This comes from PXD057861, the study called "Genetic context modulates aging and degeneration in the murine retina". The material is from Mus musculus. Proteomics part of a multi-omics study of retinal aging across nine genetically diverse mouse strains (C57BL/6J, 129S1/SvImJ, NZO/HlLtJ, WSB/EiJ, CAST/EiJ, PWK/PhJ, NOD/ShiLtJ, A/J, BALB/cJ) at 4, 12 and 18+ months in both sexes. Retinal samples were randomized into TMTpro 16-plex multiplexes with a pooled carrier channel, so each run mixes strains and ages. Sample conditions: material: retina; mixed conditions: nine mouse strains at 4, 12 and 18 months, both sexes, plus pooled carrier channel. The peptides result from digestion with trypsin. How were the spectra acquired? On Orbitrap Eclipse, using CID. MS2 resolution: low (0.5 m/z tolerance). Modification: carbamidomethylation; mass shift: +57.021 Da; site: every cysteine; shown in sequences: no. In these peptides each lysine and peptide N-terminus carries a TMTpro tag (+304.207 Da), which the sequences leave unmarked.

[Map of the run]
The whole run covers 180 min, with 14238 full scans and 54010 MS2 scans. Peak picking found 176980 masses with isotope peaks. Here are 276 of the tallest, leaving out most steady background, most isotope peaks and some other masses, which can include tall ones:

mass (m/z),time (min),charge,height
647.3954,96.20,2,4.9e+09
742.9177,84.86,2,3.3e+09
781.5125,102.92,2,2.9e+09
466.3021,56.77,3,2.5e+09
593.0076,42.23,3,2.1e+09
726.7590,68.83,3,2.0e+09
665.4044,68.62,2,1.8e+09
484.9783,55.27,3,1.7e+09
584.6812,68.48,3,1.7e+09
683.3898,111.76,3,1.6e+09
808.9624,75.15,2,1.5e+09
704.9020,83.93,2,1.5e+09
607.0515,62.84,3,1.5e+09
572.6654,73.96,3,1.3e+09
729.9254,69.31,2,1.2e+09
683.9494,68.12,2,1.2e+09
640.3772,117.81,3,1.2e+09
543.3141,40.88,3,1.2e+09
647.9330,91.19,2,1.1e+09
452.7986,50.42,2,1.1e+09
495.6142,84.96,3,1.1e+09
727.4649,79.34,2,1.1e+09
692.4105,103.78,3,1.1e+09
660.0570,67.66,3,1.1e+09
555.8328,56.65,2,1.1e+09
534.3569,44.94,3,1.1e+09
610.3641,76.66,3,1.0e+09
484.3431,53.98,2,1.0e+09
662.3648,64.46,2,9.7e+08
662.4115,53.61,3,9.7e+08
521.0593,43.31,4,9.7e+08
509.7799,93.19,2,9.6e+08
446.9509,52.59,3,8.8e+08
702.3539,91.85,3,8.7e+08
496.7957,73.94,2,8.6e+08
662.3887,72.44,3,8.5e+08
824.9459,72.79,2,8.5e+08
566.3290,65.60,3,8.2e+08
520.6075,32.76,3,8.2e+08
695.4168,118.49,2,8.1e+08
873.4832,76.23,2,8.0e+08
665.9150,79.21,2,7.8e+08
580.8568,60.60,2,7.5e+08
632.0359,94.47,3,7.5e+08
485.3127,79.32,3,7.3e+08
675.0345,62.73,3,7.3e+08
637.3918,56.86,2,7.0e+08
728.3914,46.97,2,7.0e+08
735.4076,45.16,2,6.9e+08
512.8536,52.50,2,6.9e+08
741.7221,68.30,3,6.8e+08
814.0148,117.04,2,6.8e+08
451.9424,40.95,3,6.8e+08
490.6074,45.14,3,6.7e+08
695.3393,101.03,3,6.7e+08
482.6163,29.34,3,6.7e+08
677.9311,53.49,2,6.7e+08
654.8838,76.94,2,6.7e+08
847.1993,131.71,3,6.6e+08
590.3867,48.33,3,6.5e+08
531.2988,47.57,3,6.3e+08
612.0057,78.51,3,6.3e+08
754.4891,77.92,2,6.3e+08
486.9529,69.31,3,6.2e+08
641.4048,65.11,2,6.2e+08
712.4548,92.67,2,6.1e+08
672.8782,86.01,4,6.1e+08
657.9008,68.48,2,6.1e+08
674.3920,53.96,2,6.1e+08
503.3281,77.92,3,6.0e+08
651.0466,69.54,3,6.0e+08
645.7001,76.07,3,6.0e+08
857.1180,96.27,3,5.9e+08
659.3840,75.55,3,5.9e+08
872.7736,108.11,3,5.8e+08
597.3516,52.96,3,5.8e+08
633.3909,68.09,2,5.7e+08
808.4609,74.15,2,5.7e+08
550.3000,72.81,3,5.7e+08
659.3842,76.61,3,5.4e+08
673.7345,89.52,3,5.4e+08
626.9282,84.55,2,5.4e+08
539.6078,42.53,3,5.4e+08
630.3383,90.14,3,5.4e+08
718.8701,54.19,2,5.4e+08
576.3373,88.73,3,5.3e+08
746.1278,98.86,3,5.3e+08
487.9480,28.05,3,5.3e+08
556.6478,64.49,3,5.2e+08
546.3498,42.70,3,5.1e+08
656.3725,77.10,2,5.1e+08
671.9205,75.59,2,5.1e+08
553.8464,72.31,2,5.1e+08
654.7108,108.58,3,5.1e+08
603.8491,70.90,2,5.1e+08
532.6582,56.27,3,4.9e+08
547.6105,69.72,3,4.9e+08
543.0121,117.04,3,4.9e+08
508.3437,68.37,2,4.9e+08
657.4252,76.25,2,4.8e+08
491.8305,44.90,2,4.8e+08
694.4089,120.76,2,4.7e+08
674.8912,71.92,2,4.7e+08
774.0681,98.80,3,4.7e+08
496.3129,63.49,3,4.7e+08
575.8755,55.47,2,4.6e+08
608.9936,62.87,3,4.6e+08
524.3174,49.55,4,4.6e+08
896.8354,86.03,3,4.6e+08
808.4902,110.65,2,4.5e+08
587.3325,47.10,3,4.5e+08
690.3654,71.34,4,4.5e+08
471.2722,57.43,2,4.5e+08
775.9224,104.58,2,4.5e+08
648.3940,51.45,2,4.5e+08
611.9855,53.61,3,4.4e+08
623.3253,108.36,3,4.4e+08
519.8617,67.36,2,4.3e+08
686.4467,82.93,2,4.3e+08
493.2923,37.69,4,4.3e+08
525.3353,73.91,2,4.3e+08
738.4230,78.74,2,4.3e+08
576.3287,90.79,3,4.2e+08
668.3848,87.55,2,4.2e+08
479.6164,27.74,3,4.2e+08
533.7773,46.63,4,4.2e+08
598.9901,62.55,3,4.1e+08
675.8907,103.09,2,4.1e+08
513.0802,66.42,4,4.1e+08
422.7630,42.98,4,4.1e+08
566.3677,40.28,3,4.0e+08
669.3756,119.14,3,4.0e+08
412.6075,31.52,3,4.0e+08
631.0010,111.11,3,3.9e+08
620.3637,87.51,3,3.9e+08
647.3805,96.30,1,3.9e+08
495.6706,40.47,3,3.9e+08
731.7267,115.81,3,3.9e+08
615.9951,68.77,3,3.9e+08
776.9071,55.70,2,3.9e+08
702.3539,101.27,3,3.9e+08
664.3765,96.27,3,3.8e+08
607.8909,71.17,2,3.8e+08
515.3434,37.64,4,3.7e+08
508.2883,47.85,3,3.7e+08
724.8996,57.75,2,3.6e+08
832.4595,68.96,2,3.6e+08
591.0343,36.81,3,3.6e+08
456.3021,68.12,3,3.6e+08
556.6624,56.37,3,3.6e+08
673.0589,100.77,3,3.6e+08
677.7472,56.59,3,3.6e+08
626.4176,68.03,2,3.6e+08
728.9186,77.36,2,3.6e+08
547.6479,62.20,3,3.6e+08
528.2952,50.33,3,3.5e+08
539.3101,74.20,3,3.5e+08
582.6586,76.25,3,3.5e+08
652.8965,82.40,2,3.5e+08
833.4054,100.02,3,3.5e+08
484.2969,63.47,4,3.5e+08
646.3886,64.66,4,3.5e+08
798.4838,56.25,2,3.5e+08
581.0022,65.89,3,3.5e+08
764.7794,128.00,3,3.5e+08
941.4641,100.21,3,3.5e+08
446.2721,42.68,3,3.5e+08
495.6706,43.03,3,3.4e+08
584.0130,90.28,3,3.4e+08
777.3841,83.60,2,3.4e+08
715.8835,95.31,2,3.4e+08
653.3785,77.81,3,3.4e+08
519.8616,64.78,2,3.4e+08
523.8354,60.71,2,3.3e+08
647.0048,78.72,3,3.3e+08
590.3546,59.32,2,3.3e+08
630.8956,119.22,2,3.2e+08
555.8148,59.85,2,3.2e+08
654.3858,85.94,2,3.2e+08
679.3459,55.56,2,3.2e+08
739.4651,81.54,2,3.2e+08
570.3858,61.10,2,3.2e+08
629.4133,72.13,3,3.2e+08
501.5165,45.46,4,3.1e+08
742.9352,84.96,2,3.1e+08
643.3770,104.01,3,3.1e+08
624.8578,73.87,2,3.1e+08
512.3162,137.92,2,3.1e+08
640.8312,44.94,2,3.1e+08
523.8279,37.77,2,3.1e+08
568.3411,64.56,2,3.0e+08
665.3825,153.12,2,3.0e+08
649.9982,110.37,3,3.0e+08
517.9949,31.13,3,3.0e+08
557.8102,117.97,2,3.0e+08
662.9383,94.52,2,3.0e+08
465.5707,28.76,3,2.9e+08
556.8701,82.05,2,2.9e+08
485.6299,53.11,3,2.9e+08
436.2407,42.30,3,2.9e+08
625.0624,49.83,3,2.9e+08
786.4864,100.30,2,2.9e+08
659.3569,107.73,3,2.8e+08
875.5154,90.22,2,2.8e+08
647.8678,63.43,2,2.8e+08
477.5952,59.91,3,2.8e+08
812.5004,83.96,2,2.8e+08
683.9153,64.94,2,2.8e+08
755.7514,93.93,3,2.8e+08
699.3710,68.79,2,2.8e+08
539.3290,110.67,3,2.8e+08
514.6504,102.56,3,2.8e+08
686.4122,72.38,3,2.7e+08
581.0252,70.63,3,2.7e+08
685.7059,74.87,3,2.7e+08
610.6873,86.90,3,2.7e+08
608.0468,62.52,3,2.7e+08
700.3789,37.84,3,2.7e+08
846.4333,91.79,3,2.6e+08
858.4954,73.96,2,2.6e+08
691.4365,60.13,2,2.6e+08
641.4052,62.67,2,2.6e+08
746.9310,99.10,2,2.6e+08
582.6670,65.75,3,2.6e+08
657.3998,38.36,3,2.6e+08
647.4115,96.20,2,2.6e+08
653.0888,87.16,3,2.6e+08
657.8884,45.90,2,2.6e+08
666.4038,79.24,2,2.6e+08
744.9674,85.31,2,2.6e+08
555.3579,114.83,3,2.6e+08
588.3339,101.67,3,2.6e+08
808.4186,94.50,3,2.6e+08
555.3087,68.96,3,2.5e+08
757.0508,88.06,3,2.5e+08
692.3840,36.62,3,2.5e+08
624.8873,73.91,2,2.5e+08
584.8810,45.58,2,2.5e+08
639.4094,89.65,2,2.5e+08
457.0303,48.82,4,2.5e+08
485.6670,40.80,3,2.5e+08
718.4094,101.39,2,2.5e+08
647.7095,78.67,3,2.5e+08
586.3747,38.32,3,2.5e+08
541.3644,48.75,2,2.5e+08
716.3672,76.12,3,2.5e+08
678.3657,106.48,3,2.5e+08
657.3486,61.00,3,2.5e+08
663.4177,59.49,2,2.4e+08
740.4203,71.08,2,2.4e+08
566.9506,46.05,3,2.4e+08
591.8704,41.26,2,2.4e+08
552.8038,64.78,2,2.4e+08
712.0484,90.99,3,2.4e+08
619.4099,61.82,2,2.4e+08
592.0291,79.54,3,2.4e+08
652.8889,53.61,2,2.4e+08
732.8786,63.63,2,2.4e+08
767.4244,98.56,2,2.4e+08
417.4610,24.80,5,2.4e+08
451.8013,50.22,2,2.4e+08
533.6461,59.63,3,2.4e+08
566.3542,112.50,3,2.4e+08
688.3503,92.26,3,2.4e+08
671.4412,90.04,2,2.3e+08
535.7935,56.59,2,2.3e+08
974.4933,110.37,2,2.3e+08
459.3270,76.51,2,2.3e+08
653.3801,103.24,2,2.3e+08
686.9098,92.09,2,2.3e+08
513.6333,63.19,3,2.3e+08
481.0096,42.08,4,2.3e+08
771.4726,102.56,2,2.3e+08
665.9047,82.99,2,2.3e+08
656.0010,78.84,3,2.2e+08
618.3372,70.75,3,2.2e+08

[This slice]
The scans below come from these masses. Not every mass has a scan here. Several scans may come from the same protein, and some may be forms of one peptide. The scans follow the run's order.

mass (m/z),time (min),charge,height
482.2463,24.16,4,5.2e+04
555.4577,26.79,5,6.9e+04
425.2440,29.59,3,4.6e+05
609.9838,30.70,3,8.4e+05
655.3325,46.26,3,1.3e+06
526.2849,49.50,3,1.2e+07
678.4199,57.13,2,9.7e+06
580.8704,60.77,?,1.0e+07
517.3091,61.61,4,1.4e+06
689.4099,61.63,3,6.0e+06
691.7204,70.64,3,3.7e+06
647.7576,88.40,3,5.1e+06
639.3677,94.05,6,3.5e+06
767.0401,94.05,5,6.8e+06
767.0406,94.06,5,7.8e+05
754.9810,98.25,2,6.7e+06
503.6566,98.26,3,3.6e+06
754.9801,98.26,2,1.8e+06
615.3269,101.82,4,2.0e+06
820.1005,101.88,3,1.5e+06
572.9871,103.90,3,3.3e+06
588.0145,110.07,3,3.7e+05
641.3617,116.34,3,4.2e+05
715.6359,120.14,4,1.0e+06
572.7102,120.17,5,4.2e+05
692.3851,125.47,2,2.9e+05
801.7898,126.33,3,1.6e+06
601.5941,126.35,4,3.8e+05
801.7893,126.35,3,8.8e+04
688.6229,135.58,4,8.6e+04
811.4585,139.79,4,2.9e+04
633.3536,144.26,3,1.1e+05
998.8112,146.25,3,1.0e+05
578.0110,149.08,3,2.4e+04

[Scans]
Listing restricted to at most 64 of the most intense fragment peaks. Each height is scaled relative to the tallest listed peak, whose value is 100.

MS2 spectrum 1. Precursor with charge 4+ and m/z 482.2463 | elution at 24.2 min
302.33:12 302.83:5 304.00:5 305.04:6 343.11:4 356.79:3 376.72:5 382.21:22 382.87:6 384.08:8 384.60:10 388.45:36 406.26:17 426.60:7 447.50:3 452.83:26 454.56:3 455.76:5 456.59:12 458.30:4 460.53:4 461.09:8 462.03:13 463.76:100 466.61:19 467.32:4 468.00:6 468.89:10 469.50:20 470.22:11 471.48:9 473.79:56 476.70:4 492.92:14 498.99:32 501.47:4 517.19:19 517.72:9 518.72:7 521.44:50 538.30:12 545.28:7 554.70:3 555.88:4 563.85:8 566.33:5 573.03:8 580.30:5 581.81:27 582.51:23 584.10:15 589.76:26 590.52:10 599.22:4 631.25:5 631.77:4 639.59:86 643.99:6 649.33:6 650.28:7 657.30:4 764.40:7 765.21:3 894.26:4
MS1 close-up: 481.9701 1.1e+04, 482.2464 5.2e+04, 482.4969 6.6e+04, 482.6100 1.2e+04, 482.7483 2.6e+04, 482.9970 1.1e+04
Matched peaks: y4^2+ = 452.83 | y5^2+ +E = 517.19 | y6^2+ +E = 581.81 | y6^3+ = 388.45 | y7^2+ +D = 639.59 | y8^3+ +Q = 469.50 | b1 +T = 406.26 | b2 +D = 521.44 | b3 +Q = 649.33 | b4 +D = 764.40 | b7^2+ +EEH = 580.30 | b4 isotope = 765.21
Interpretation: TDQDEEHCRK
Est. probability: 99%
Alternative assignments: none
Source protein: Proteasomal ubiquitin receptor ADRM1 (Adrm1, Q9JKV1)

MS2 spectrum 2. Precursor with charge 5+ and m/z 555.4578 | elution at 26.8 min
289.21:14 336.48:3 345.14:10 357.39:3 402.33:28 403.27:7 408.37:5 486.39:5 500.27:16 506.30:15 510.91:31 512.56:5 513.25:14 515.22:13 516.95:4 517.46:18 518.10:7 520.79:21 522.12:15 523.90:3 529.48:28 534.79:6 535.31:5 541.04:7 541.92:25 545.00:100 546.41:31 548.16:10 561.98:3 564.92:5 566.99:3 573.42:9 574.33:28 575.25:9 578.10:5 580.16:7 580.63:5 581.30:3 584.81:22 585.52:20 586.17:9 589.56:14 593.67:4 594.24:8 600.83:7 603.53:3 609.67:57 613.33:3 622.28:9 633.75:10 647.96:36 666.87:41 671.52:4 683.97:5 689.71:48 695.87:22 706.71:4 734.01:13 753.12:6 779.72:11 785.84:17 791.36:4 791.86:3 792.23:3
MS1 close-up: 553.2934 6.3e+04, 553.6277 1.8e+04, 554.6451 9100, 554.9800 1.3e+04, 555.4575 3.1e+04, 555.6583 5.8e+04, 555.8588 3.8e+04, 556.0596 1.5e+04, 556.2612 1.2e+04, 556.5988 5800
Matched peaks: y2 +NR = 289.21 | y3 +L = 402.33 | y4 +D = 517.46 | y5 +G = 574.33 | y6 +D = 689.71 | b2 +SH = 529.48 | b15^3+ = 609.67 | b16^3+ +D = 647.96 | b17^3+ +G = 666.87 | y3 isotope = 403.27 | y5 isotope = 575.25
Interpretation: SHLAEDSQTHSADAADGSDGDLNR
Est. probability: 95%
Alternative assignments: none
Source protein: Ankyrin-2 (Ank2, Q8C8R3)

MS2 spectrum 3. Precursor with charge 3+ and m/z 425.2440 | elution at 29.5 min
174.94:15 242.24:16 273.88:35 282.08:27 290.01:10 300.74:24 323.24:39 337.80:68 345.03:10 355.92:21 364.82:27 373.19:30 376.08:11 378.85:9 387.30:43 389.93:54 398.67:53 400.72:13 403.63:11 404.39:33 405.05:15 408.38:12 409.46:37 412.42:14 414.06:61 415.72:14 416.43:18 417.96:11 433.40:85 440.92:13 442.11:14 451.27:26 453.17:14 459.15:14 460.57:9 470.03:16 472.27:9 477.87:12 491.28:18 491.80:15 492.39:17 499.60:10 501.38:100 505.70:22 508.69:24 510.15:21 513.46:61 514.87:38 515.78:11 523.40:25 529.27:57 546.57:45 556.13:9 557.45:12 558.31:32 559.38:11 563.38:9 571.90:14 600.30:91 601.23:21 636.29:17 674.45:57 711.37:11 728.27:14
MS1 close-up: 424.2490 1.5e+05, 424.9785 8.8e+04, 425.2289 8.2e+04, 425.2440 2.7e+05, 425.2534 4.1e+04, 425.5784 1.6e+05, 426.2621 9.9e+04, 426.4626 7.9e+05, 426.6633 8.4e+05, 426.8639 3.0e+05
Matched peaks: y5 = 501.38 | y6 +V = 600.30 | y6^2+ = 300.74 | y7^2+ +Q = 364.82 | b2 +GA = 433.40 | b3 +L = 546.57 | b4 +Q = 674.45 | b5^2+ +V = 387.30 | y6 isotope = 601.23
Interpretation: GALQVGDGPR
Est. probability: 95%
Alternative assignments: none
Source protein: Agrin (Agrn, A2ASQ1)

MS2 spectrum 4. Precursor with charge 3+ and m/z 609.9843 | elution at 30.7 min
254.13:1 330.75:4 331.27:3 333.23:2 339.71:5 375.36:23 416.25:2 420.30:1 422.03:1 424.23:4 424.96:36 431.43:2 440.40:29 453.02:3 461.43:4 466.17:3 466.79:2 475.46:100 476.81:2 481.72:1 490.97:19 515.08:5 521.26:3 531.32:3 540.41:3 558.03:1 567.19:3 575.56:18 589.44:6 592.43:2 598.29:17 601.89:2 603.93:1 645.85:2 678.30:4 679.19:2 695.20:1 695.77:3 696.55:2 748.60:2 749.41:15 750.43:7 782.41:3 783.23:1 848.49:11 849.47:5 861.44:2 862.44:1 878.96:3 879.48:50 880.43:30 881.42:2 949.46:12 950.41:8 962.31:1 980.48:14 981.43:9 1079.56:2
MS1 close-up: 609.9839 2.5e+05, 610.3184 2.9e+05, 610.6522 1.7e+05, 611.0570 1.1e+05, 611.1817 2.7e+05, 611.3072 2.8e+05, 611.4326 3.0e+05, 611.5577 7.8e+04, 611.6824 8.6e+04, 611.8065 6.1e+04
Matched peaks: y3 +SAR = 333.23 | y5 +TS = 521.26 | y8 +SSS = 782.41 | y9 +P = 879.48 | y9^2+ = 440.40 | y10 +T = 980.48 | y10^2+ = 490.97 | y11 +V = 1079.56 | y11^2+ = 540.41 | y12^2+ +A = 575.56 | b5 = 749.41 | b5^2+ = 375.36 | b6 +V = 848.49 | b6^2+ = 424.96 | b7 +T = 949.46 | b7^2+ = 475.46 | b13^2+ = 748.60 | y9-18 = 861.44 | y11-18^2+ = 531.32 | b5 isotope = 750.43 | y8 isotope = 783.23 | b6 isotope = 849.47 | y9-18 isotope = 862.44 | y9 isotope = 880.43 | b7 isotope = 950.41 | y10 isotope = 981.43
Interpretation: SQSAAVTPSSSTSSAR
Est. probability: 99%
Alternative assignments: none
Source protein: Proteasomal ubiquitin receptor ADRM1 (Adrm1, Q9JKV1)

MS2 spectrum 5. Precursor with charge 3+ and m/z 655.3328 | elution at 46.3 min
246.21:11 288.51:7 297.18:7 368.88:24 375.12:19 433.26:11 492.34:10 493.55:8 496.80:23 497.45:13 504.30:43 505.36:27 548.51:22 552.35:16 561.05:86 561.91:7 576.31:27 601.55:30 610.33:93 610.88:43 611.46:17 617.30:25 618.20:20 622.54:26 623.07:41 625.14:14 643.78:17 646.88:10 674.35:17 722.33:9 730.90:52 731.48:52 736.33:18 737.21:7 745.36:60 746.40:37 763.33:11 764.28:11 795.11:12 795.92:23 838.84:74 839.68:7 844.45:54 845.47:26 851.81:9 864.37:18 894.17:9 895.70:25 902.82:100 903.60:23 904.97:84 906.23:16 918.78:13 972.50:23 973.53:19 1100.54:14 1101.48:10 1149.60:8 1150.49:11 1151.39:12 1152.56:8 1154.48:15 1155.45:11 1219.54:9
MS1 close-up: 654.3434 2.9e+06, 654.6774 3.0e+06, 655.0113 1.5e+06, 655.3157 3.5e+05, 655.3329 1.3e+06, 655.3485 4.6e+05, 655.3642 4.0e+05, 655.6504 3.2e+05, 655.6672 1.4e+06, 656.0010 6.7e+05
Matched peaks: y2 +AR = 246.21 | y3 +E = 375.12 | y4 +E = 504.30 | y5 +I = 617.30 | y6 +Q = 745.36 | y7 +V = 844.45 | y8 +Q = 972.50 | y9 +Q = 1100.54 | b3 +EAA = 576.31 | b4 +C = 736.33 | b5 +Q = 864.37 | b7^2+ +QQ = 561.05 | b8 +V = 1219.54 | b8^2+ = 610.33 | b9^2+ +Q = 674.35 | b13^2+ = 895.70 | b4 isotope = 737.21 | y6 isotope = 746.40 | y7 isotope = 845.47 | y9 isotope = 1101.48
Interpretation: EAACQQQVQIEEAR
Est. probability: 99%
Alternative assignments: none
Source protein: Agrin (Agrn, A2ASQ1)

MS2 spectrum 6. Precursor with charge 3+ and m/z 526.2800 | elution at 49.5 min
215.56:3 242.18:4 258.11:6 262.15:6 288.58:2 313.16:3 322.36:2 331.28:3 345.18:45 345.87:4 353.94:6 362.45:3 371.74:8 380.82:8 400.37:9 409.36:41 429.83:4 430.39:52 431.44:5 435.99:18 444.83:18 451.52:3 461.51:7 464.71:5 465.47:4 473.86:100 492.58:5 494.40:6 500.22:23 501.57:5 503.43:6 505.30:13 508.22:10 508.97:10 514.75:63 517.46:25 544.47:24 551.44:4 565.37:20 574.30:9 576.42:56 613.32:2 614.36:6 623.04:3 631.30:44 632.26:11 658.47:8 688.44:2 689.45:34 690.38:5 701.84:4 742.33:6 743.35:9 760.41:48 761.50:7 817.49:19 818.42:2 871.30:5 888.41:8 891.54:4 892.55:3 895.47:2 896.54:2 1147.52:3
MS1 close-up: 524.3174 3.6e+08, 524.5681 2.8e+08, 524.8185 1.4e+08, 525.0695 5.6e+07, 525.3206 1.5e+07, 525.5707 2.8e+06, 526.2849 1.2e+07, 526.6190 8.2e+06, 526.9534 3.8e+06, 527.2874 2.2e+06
Matched peaks: y2 +SR = 262.15 | y4 +PA = 430.39 | y5 +N = 544.47 | y6 +S = 631.30 | y7 +E = 760.41 | y7^2+ = 380.82 | y8 +Q = 888.41 | y8^2+ = 444.83 | b3 +GVD = 576.42 | b4 +L = 689.45 | b5 +Q = 817.49 | b5^2+ = 409.36 | b6^2+ +E = 473.86 | b7^2+ +S = 517.46 | b8 +N = 1147.52 | b8^2+ = 574.30 | b9^2+ +P = 623.04 | b10^2+ +A = 658.47 | y6-18 = 613.32 | y7-17 = 743.35 | y7-18^2+ = 371.74 | y8-18^2+ = 435.99 | b8-18^2+ = 565.37 | y4 isotope = 431.44 | y6 isotope = 632.26 | b4 isotope = 690.38 | y7 isotope = 761.50 | b5 isotope = 818.42
Interpretation: GVDLQESNPASR
Est. probability: 99%
Alternative assignments: none
Source protein: Ras-related protein Rab-5C (Rab5c, P35278)

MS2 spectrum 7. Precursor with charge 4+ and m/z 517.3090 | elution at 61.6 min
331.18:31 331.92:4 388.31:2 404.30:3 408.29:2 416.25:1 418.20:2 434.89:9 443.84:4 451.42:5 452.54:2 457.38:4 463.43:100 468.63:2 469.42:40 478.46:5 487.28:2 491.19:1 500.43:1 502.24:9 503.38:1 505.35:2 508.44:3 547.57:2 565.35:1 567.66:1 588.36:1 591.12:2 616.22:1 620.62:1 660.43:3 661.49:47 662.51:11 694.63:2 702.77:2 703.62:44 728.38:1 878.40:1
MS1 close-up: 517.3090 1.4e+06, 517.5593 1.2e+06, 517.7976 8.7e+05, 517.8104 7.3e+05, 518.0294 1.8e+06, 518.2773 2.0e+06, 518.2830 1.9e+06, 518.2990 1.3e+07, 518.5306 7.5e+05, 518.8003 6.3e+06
Matched peaks: y1 +K = 451.42 | y3 +PL = 661.49 | y3^2+ = 331.18 | y5^2+ +SK = 591.12 | y6^3+ +A = 418.20 | b5^2+ = 443.84 | b6^2+ +S = 487.28 | b7^2+ +K = 703.62 | b5-18^2+ = 434.89 | b6-18^2+ = 478.46 | y1 isotope = 452.54 | y3 isotope = 662.51
Interpretation: EMYSASKPLK
Est. probability: 99%
Alternative assignments: none
Source protein: Adenosylhomocysteinase (Ahcy, P50247)

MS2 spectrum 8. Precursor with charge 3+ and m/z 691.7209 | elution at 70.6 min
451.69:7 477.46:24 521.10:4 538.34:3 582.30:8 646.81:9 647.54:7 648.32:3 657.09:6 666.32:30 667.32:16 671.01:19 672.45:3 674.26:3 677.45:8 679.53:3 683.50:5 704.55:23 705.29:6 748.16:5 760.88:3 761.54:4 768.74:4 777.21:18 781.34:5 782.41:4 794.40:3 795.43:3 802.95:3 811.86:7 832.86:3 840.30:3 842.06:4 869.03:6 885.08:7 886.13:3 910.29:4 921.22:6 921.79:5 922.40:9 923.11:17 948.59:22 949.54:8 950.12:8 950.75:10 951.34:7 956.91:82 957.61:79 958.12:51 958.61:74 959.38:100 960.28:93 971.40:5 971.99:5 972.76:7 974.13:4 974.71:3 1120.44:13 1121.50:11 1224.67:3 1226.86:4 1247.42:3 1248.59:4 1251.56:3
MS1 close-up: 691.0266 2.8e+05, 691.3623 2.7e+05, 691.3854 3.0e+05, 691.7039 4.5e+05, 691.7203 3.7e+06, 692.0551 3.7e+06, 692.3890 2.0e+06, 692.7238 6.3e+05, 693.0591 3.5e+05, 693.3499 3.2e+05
Matched peaks: y6 = 666.32 | y7 +D = 781.34 | y8 +E = 910.29 | y10 +PL = 1120.44 | y11^2+ +K = 777.21 | b3^2+ +SEK = 477.46 | b6^2+ +PLE = 646.81 | b7^2+ +D = 704.55 | b12^2+ = 950.12 | y6 isotope = 667.32 | y10 isotope = 1121.50
Interpretation: SEKPLEDLTGGYR
Est. probability: 90%
Alternative assignments: none
Source protein: Optineurin (Optn, Q8K3K8)

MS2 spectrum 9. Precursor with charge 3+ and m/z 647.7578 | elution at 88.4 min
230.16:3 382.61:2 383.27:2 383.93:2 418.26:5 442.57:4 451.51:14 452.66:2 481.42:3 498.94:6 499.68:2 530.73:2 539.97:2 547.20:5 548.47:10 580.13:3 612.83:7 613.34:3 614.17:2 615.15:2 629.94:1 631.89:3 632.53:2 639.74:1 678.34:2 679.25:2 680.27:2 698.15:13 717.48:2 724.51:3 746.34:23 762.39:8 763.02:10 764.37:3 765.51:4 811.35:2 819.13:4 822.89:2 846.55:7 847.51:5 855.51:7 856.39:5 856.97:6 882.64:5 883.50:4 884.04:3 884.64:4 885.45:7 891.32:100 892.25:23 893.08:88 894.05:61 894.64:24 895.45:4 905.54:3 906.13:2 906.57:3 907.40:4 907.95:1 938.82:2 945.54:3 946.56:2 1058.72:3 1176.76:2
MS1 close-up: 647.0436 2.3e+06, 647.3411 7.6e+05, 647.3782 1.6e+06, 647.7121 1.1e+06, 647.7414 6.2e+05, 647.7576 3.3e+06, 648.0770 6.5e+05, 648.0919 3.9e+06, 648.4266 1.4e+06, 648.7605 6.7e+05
Matched peaks: y1 +K = 451.51 | y2^2+ +K = 442.57 | y3^2+ +L = 498.94 | y4^2+ +V = 548.47 | y5^2+ +E = 612.83 | y7^2+ +GL = 698.15 | y8^2+ +E = 762.39 | b1 +I = 418.26 | b2 +E = 547.20 | b4 +GL = 717.48 | b5 +E = 846.55 | b6 +V = 945.54 | b7 +L = 1058.72 | b8^2+ +K = 746.34 | y1 isotope = 452.66 | b6 isotope = 946.56
Interpretation: IEGLEVLKK
Est. probability: 99%
Alternative assignments: none
Source protein: Protein phosphatase 1 regulatory subunit 7 (Ppp1r7, Q3UM45)

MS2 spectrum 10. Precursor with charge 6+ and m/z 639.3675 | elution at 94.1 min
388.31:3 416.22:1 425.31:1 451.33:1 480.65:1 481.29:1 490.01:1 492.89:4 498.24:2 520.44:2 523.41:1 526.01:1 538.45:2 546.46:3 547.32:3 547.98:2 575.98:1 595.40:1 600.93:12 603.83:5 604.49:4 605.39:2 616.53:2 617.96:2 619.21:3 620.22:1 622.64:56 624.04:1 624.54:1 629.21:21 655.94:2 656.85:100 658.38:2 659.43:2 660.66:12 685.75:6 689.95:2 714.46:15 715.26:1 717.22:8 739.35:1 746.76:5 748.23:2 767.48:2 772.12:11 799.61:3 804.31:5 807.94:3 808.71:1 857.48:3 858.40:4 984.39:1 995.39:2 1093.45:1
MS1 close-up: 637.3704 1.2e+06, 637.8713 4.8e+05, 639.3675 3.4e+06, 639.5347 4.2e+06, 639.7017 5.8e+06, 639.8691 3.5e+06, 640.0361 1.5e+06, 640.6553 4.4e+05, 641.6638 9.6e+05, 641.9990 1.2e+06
Matched peaks: y9^2+ = 689.95 | y11^2+ +HV = 807.94 | y12^2+ +V = 857.48 | y15^3+ +PGV = 656.85 | b2 +SQ = 520.44 | b3 +V = 619.21 | b9^2+ = 660.66 | b3 isotope = 620.22
Interpretation: SQVETEDLILKPGVVHVIDIDRGEEK
Est. probability: 90%
Alternative assignments: none
Source protein: Aquaporin-4 (Aqp4, P55088)

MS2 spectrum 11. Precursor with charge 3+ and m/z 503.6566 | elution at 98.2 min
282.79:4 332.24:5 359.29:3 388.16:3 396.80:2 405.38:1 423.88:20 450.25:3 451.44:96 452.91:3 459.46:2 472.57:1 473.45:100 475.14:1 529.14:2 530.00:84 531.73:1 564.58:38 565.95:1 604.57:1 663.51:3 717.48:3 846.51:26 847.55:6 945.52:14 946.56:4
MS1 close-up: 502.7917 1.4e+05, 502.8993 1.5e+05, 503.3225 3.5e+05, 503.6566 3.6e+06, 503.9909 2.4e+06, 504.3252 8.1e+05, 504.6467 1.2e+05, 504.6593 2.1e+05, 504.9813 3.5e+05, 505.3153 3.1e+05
Relative to scan 9, this peptide measures about 432.30 Da lighter. The peaks in common include that scan's b4, b5, b6 and y1. Moved by the same mass, divided by the ion's charge: that scan's b8^2+ to 530.00 (b7^2+ here), y3^2+ to 282.79 (y2^2+ here), y4^2+ to 332.24 (y3^2+ here), y5^2+ to 396.80 (y4^2+ here).
Matched peaks: y1 +K = 451.44 | y2 +L = 564.58 | y2^2+ = 282.79 | y3 +V = 663.51 | y3^2+ = 332.24 | y4^2+ +E = 396.80 | b4 = 717.48 | b4^2+ = 359.29 | b5 +E = 846.51 | b5^2+ = 423.88 | b6 +V = 945.52 | b6^2+ = 473.45 | b7^2+ +L = 530.00 | b5 isotope = 847.55 | b6 isotope = 946.56
Interpretation: IEGLEVLK
Est. probability: 99%
Alternative assignments: none
Source protein: Protein phosphatase 1 regulatory subunit 7 (Ppp1r7, Q3UM45)

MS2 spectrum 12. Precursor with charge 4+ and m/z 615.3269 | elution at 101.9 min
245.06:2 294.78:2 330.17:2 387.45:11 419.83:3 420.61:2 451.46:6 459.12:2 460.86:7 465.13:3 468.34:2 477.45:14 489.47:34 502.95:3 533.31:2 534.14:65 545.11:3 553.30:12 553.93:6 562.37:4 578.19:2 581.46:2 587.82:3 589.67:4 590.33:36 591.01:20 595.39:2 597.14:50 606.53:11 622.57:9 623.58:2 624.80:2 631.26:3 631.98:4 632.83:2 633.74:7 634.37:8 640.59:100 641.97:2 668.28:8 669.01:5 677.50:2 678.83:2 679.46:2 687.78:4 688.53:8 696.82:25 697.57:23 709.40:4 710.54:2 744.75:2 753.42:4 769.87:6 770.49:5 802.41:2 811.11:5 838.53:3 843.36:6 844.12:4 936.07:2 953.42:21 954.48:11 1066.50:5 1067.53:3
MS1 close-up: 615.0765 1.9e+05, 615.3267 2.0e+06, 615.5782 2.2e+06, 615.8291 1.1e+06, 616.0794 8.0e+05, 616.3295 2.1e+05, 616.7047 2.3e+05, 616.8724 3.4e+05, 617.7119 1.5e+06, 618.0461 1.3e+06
Matched peaks: y1 +K = 451.46 | y2^2+ +H = 294.78 | y4^2+ +NA = 387.45 | y5^2+ +F = 460.86 | y6^2+ +G = 489.47 | y7^2+ +Q = 553.30 | y8^2+ +S = 597.14 | y9^2+ +S = 640.59 | y10^2+ +L = 696.82 | y11^2+ +L = 753.42 | y12^2+ +D = 811.11 | b3 +AAD = 562.37 | b4 +F = 709.40 | b5 +E = 838.53 | b6 +D = 953.42 | b6^2+ = 477.45 | b7 +L = 1066.50 | b8^2+ +L = 590.33 | b10^2+ +SS = 677.50 | b12^2+ +QG = 769.87 | b15^2+ +FNA = 936.07 | a3 = 534.14 | b4 isotope = 710.54 | b6 isotope = 954.48 | b7 isotope = 1067.53
Interpretation: AADFEDLLSSQGFNAHK
Est. probability: 99%
Alternative assignments: none
Source protein: Auxilin (Dnajc6, Q80TZ3)

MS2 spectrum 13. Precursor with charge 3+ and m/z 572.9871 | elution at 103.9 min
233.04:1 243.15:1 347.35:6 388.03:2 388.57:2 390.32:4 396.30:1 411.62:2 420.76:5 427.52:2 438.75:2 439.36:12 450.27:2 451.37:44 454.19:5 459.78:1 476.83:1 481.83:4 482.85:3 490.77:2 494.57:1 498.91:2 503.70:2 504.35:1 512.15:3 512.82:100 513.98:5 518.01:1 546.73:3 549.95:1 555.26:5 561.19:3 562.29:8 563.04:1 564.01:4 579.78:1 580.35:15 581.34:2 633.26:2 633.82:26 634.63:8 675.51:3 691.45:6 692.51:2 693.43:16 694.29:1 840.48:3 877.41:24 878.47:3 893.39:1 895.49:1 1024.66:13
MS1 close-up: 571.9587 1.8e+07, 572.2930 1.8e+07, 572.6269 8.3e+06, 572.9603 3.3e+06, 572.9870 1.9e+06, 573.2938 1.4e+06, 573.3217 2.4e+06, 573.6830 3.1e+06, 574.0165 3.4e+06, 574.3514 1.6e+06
Matched peaks: y1 +K = 451.37 | y2 +E = 580.35 | y3 +L = 693.43 | y3^2+ = 347.35 | y4 +F = 840.48 | y4^2+ = 420.76 | b4 = 691.45 | b5 +W = 877.41 | b5^2+ = 439.36 | b6 +F = 1024.66 | b6^2+ = 512.82 | b8^2+ +LE = 633.82 | y2-18 = 562.29 | y3-18 = 675.51 | y2 isotope = 581.34 | b4 isotope = 692.51 | y3 isotope = 694.29 | b5 isotope = 878.47
Interpretation: DAEAWFLEK
Est. probability: 50%
Alternative assignments: DAEAWFIEK - 50%
Source protein: Keratin, type I cytoskeletal 12 (Krt12, Q64291) (or a close relative), a common contaminant

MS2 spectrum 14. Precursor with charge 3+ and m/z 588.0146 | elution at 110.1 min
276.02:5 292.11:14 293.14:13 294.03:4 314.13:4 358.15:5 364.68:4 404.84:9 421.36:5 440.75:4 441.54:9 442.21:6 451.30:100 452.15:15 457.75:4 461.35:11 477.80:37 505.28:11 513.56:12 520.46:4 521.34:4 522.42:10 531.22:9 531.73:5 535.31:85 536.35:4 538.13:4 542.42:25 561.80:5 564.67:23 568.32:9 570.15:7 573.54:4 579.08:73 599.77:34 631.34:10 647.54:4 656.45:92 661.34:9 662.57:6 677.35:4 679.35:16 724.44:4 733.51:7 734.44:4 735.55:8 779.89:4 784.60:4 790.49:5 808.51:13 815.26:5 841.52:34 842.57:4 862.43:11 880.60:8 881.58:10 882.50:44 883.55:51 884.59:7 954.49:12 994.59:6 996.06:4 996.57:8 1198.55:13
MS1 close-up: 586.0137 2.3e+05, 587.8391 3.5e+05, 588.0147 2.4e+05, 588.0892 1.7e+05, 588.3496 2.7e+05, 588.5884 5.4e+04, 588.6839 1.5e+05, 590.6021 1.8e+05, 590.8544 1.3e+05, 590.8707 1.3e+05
Matched peaks: y1 +K = 451.30 | y3 +DL = 679.35 | y4 +E = 808.51 | y4^2+ = 404.84 | y5^2+ +I = 461.35 | b2 +YY = 631.34 | b4 +PL = 841.52 | b4^2+ = 421.36 | b5 +I = 954.49 | b5^2+ = 477.80 | b6^2+ +E = 542.42 | b7 +D = 1198.55 | b7^2+ = 599.77 | b8^2+ +L = 656.45 | y3-18 = 661.34 | y4-18 = 790.49 | y1 isotope = 452.15 | b4 isotope = 842.57
Interpretation: YYPLIEDLK
Est. probability: 99%
Alternative assignments: none
Source protein: Keratin, type I cytoskeletal 12 (Krt12, Q64291) (or a close relative), a common contaminant

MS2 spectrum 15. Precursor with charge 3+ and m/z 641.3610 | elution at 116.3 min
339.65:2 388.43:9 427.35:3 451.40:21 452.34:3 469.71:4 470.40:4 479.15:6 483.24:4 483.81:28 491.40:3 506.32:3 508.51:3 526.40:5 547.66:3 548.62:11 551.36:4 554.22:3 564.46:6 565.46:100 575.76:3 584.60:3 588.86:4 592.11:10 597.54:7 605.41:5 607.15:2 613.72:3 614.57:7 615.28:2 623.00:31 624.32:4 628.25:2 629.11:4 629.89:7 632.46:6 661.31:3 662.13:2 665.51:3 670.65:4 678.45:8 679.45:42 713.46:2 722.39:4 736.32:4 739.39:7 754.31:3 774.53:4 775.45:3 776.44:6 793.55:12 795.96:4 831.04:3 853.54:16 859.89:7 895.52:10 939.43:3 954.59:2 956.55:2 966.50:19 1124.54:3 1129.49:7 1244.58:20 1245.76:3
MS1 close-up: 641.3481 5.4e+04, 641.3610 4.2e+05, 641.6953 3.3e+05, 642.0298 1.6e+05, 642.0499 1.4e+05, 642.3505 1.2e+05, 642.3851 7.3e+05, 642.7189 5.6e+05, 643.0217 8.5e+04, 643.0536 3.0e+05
Matched peaks: y1 +K = 451.40 | y3 +IN = 678.45 | y4 +D = 793.55 | y5 +Y = 956.55 | b1 +W = 491.40 | b3 +TF = 739.39 | b4 +N = 853.54 | b5 +L = 966.50 | b5^2+ = 483.81 | b6 +Y = 1129.49 | b7 +D = 1244.58 | b7^2+ = 623.00 | b8^2+ +I = 679.45 | y2 or b6^2+ = 565.46 | b2 or y7^2+ = 592.11 | y1 isotope = 452.34 | b7 isotope = 1245.76
Interpretation: WTFNLYDINK
Est. probability: 99%
Alternative assignments: none
Source protein: A-type potassium channel modulatory protein KCNIP1 (Kcnip1, Q9JJ57)

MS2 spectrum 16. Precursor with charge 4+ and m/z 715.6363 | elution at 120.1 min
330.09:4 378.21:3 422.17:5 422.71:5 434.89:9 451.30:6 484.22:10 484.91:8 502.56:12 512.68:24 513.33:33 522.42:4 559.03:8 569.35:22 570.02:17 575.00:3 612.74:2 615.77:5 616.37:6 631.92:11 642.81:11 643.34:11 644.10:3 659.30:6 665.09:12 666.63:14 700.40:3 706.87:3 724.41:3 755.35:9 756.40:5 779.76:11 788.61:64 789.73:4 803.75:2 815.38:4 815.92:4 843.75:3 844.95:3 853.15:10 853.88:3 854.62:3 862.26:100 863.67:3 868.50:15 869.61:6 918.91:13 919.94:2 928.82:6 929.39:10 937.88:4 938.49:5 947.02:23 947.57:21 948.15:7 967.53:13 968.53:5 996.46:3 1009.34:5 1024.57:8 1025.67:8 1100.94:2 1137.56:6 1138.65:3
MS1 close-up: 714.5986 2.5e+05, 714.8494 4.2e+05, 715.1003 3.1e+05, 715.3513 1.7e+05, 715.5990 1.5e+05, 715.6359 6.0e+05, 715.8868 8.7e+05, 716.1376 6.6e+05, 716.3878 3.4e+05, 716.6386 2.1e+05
Matched peaks: y1 +K = 451.30 | y2 +A = 522.42 | y6^2+ = 502.56 | y9^2+ +TNL = 666.63 | y11^2+ +ED = 788.61 | y12^2+ +F = 862.26 | y13^2+ +L = 918.91 | y14^2+ +G = 947.02 | y14^3+ = 631.92 | b4 = 755.35 | b5 +L = 868.50 | b5^2+ = 434.89 | b6 +V = 967.53 | b7 +G = 1024.57 | b8 +L = 1137.56 | b12^2+ = 815.38 | b14^2+ +NL = 929.39 | y12-18^2+ = 853.15 | b4 isotope = 756.40 | b5 isotope = 869.61 | b6 isotope = 968.53 | b8 isotope = 1138.65
Interpretation: SEAYLVGLFEDTNLCAIHAK
Est. probability: 99%
Alternative assignments: none
Source protein: Histone H3.3 (H3-3a, P84244) (or a close relative)

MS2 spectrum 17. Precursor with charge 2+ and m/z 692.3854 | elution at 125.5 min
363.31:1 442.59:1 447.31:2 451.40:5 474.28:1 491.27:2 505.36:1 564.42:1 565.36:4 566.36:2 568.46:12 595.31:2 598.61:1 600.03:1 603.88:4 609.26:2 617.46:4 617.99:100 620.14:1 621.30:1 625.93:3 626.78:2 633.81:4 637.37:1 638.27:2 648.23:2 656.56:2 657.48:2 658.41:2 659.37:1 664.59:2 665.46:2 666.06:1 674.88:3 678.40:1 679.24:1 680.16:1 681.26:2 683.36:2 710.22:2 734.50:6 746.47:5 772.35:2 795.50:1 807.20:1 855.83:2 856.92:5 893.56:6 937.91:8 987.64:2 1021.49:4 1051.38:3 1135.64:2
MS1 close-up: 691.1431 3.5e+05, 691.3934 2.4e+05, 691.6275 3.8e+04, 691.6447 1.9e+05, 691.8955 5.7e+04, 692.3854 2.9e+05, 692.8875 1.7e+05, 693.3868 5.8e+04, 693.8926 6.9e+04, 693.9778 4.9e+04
Matched peaks: y5 = 638.27 | b4 = 746.47 | b5 +F = 893.56 | b6 +Q = 1021.49 | b7 +N = 1135.64 | b7^2+ = 568.46
Interpretation: SLQLFQNVM
Est. probability: 90%
Alternative assignments: none
Source protein: A-type potassium channel modulatory protein KCNIP1 (Kcnip1, Q9JJ57)

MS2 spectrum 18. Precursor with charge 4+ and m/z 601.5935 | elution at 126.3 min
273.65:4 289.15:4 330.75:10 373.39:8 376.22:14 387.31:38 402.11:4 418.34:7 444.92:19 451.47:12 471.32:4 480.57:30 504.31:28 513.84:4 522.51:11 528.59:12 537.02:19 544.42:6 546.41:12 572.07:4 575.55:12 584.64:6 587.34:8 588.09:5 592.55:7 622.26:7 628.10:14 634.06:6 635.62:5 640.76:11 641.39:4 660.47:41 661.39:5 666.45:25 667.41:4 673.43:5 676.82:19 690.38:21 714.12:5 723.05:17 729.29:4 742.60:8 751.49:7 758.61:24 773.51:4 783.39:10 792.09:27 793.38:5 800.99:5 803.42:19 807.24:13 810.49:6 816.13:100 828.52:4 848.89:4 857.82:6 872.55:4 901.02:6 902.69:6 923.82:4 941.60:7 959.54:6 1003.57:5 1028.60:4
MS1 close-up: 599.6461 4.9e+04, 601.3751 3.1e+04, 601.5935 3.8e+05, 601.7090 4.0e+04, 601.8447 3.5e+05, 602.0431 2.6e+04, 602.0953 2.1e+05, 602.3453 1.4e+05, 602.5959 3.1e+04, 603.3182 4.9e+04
Matched peaks: y2 +NR = 289.15 | y3 +S = 376.22 | y4 +Q = 504.31 | y6 +SV = 690.38 | y7 +L = 803.42 | y8 +V = 902.69 | y9 +T = 1003.57 | y12^2+ +TNL = 666.45 | y13^2+ +L = 723.05 | y14^2+ +A = 758.61 | y15^2+ +D = 816.13 | y16^2+ +L = 872.55 | b1 +L = 418.34 | b2 +Q = 546.41 | b3 +N = 660.47 | b3^2+ = 330.75 | b4 +L = 773.51 | b4^2+ = 387.31 | b5^2+ +D = 444.92 | b6 +A = 959.54 | b7^2+ +L = 537.02 | b8^2+ +T = 587.34 | b11^2+ +NLT = 751.49 | b12^2+ +V = 800.99 | b14^2+ +LS = 901.02 | b11-18^2+ = 742.60 | b12-18^2+ = 792.09 | b3 isotope = 661.39
Interpretation: LQNLDALTNLTVLSVQSNR
Est. probability: 99%
Alternative assignments: none
Source protein: Protein phosphatase 1 regulatory subunit 7 (Ppp1r7, Q3UM45)

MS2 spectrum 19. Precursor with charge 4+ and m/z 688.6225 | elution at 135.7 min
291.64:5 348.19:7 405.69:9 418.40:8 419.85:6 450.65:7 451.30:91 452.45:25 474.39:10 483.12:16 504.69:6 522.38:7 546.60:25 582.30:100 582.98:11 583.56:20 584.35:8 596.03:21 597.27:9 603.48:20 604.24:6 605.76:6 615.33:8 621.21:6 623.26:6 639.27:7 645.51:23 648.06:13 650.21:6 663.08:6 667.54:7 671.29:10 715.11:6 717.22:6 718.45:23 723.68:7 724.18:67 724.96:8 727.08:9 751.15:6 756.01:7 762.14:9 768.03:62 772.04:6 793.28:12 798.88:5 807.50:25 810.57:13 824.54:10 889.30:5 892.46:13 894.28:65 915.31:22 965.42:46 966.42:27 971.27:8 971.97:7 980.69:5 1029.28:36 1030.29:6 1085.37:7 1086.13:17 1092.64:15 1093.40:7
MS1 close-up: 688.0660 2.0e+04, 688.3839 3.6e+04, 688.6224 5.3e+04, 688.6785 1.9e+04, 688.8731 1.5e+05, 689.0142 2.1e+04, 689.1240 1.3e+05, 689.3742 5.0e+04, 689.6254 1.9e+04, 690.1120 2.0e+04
Matched peaks: y1 +K = 451.30 | y2 +M = 582.30 | y2^2+ = 291.64 | y3^2+ +I = 348.19 | y4 +D = 810.57 | y4^2+ = 405.69 | y12^2+ = 894.28 | b1 +L = 418.40 | b6 = 965.42 | b8^2+ +PQ = 596.03 | b9^2+ +V = 645.51 | b10^2+ +Y = 727.08 | b13^2+ +NDF = 915.31 | b15^2+ +LD = 1029.28 | y1 isotope = 452.45 | b6 isotope = 966.42
Interpretation: LQFGSQPQVYNDFLDIMK
Est. probability: 99%
Alternative assignments: none
Source protein: Paired amphipathic helix protein Sin3a (Sin3a, Q60520)

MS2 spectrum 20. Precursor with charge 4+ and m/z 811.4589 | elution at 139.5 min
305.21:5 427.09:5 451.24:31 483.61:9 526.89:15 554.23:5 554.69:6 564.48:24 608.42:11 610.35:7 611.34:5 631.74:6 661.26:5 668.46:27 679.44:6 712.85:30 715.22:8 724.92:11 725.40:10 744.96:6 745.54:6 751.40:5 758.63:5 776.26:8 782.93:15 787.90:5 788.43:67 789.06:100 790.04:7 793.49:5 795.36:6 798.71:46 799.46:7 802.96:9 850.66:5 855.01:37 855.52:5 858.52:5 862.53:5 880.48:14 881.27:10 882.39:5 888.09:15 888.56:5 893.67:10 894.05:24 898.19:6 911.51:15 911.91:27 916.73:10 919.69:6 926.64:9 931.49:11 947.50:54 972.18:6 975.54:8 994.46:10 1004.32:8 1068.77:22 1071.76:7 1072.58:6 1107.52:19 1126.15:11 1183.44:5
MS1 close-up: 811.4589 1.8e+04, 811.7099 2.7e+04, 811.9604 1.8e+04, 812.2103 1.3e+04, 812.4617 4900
Matched peaks: y1 +K = 451.24 | y2 +L = 564.48 | y3 +D = 679.44 | y4 +N = 793.49 | y5 +S = 880.48 | y7 +NL = 1107.52 | y7^2+ = 554.23 | y13^2+ = 898.19 | b7^2+ = 668.46 | b8^2+ +I = 724.92 | b10^2+ +EM = 855.01 | b11^2+ +L = 911.91 | b12^2+ +A = 947.50 | b13^2+ +N = 1004.32 | b14^2+ +E = 1068.77 | y5-18 = 862.53 | y6-18 = 975.54
Interpretation: DKGVDVIIEMLANENLSNDLK
Est. probability: 99%
Alternative assignments: none
Source protein: Quinone oxidoreductase (Cryz, P47199)

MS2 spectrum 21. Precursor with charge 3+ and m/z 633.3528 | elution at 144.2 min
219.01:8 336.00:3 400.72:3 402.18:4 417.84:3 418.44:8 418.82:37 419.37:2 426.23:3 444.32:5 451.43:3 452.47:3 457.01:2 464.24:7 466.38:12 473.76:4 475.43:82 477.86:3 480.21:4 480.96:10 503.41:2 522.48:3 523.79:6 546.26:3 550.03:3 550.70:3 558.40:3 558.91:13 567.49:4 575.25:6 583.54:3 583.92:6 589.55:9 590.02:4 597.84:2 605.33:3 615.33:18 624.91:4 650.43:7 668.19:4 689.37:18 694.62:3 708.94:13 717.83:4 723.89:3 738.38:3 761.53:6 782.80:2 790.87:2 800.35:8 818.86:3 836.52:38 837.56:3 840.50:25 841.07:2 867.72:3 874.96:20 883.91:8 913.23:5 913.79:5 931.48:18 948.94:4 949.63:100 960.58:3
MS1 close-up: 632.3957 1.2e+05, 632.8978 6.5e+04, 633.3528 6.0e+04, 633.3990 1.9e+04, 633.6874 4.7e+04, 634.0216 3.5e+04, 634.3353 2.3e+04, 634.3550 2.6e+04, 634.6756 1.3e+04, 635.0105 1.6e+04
Matched peaks: y2 +SL = 219.01 | y5 +SGT = 464.24 | y7 +SV = 650.43 | b4 = 689.37 | b5 +F = 836.52 | b5^2+ = 418.82 | b6 +L = 949.63 | b14^2+ = 840.50 | b11-18^2+ = 708.94 | b15-18^2+ = 874.96 | y10-18^2+ or b6-18^2+ = 466.38 | b6^2+ or y10^2+ = 475.43 | b6-18 or y10-18 = 931.48 | b5 isotope = 837.56
Interpretation: VLTAFLPDSSVSGTSL
Est. probability: 90%
Alternative assignments: none
Source protein: Protein furry homolog (Fry, E9Q8I9)

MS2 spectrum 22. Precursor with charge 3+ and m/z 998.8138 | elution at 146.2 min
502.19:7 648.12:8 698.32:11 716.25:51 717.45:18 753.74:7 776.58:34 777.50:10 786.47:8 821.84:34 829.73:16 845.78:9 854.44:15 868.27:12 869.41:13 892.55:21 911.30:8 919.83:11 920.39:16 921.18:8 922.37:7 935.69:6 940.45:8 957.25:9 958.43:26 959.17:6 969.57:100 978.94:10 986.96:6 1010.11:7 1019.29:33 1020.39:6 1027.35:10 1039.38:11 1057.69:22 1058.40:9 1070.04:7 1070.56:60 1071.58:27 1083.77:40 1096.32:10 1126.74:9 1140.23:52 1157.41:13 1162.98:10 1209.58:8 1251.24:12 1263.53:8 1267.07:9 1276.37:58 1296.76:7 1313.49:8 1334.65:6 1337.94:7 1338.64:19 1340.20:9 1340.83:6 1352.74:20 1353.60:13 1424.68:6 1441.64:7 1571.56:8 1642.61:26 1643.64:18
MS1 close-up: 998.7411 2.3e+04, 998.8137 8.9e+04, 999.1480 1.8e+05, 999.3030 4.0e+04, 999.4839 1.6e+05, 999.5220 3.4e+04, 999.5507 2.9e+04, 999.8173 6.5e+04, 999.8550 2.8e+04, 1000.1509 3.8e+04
Matched peaks: y7 = 716.25 | y9 +EL = 958.43 | y10 +V = 1057.69 | y13 +PVV = 1352.74 | b4 = 854.44 | b6 +SE = 1070.56 | b8 +PE = 1296.76 | b10 +DC = 1571.56 | b10^2+ = 786.47 | b11 +A = 1642.61 | b11^2+ = 821.84 | b13^2+ +PV = 920.39 | b14^2+ +V = 969.57 | b15^2+ +V = 1019.29 | b16^2+ +E = 1083.77 | b17^2+ +L = 1140.23 | b21^2+ = 1338.64 | y7-18 = 698.32 | y9-18 = 940.45 | y13-18 = 1334.65 | b15-18^2+ = 1010.11 | y7 isotope = 717.45 | b6 isotope = 1071.58 | y13 isotope = 1353.60 | b11 isotope = 1643.64
Interpretation: WDFTSEPEDCAPVVVELPEGIETA
Est. probability: 90%
Alternative assignments: none
Source protein: Protein AAR2 homolog (Aar2, Q9D2V5)

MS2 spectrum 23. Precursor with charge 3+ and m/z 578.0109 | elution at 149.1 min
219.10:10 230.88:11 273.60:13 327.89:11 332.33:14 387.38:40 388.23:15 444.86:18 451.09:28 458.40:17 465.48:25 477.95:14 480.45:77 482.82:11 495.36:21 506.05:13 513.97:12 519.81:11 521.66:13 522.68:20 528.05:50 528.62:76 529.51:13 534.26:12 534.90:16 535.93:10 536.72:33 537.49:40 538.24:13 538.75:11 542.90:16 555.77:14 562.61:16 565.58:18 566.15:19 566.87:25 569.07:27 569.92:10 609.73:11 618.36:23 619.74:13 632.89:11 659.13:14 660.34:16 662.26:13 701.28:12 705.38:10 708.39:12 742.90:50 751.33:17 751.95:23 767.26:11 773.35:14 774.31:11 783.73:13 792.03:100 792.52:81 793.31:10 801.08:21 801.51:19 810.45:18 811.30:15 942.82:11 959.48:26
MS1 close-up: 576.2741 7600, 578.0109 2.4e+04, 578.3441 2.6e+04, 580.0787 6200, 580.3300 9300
Matched peaks: y3 +TVL = 332.33 | b6^2+ = 480.45 | b7^2+ +L = 536.72 | b11^2+ = 751.33 | b12^2+ +V = 801.08 | b12-18^2+ = 792.03 | b4^2+ or y7^2+ = 387.38 | y6 or b3 = 660.34 | y7 or b4 = 773.35 | y9 or b6 = 959.48
Interpretation: LQNLDALTNLTVL
Est. probability: 50%
Alternative assignments: none
Source protein: Protein phosphatase 1 regulatory subunit 7 (Ppp1r7, Q3UM45), if the peptide is right

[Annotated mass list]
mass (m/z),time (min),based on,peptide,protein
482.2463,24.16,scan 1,TDQDEEHCRK,Adrm1
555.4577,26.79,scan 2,SHLAEDSQTHSADAADGSDGDLNR,Ank2
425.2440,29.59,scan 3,GALQVGDGPR,Agrn
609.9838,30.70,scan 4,SQSAAVTPSSSTSSAR,Adrm1
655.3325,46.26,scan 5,EAACQQQVQIEEAR,Agrn
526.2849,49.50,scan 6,GVDLQESNPASR,Rab5c
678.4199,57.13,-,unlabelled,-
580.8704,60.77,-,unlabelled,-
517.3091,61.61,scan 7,EMYSASKPLK,Ahcy
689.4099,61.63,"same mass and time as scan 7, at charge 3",EMYSASKPLK,Ahcy
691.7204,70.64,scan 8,SEKPLEDLTGGYR,Optn
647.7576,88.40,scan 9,IEGLEVLKK,Ppp1r7
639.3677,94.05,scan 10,SQVETEDLILKPGVVHVIDIDRGEEK,Aqp4
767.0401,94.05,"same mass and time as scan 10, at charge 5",SQVETEDLILKPGVVHVIDIDRGEEK,Aqp4
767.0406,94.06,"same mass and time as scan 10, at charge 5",SQVETEDLILKPGVVHVIDIDRGEEK,Aqp4
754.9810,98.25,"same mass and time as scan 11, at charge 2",IEGLEVLK,Ppp1r7
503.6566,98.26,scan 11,IEGLEVLK,Ppp1r7
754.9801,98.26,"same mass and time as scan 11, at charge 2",IEGLEVLK,Ppp1r7
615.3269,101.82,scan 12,AADFEDLLSSQGFNAHK,Dnajc6
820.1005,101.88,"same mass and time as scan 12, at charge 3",AADFEDLLSSQGFNAHK,Dnajc6
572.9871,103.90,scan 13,DAEAWFLEK (I or L uncertain),"Krt12 (or a close relative), a contaminant"
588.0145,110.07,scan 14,YYPLIEDLK,"Krt12 (or a close relative), a contaminant"
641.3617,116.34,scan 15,WTFNLYDINK,Kcnip1
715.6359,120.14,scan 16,SEAYLVGLFEDTNLCAIHAK,H3-3a (or a close relative)
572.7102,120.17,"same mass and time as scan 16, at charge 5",SEAYLVGLFEDTNLCAIHAK,H3-3a (or a close relative)
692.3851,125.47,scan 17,SLQLFQNVM,Kcnip1
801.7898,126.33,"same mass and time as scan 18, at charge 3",LQNLDALTNLTVLSVQSNR,Ppp1r7
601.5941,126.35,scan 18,LQNLDALTNLTVLSVQSNR,Ppp1r7
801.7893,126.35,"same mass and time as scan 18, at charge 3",LQNLDALTNLTVLSVQSNR,Ppp1r7
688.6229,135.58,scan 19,LQFGSQPQVYNDFLDIMK,Sin3a
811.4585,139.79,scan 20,DKGVDVIIEMLANENLSNDLK,Cryz
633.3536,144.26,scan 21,VLTAFLPDSSVSGTSL,Fry
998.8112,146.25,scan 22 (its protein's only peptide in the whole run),WDFTSEPEDCAPVVVELPEGIETA,Aar2 (rests on one peptide)
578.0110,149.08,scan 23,LQNLDALTNLTVL (only a guess),"Ppp1r7, if the peptide is right"

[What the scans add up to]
- Scans 1 and 4: 2 peptides of Proteasomal ubiquitin receptor ADRM1 (Adrm1, Q9JKV1). These scans cover residues 114-123 and 211-226 of its 407 residues.
- Scans 3 and 5: 2 peptides of Agrin (Agrn, A2ASQ1). These scans cover residues 542-555 and 1618-1627 of its 1950 residues.
- Scans 9, 11 and 18: 3 peptides of Protein phosphatase 1 regulatory subunit 7 (Ppp1r7, Q3UM45). These scans cover residues 92-100 and 224-242 of its 361 residues. Scan 23 may belong here too.
- Scans 13 and 14: 2 peptides of Keratin, type I cytoskeletal 12 (Krt12, Q64291), a common contaminant. These scans cover residues 172-180 and 308-316 of its 487 residues.
- Scans 15 and 17: 2 peptides of A-type potassium channel modulatory protein KCNIP1 (Kcnip1, Q9JJ57). These scans cover residues 140-149 and 219-227 of its 227 residues.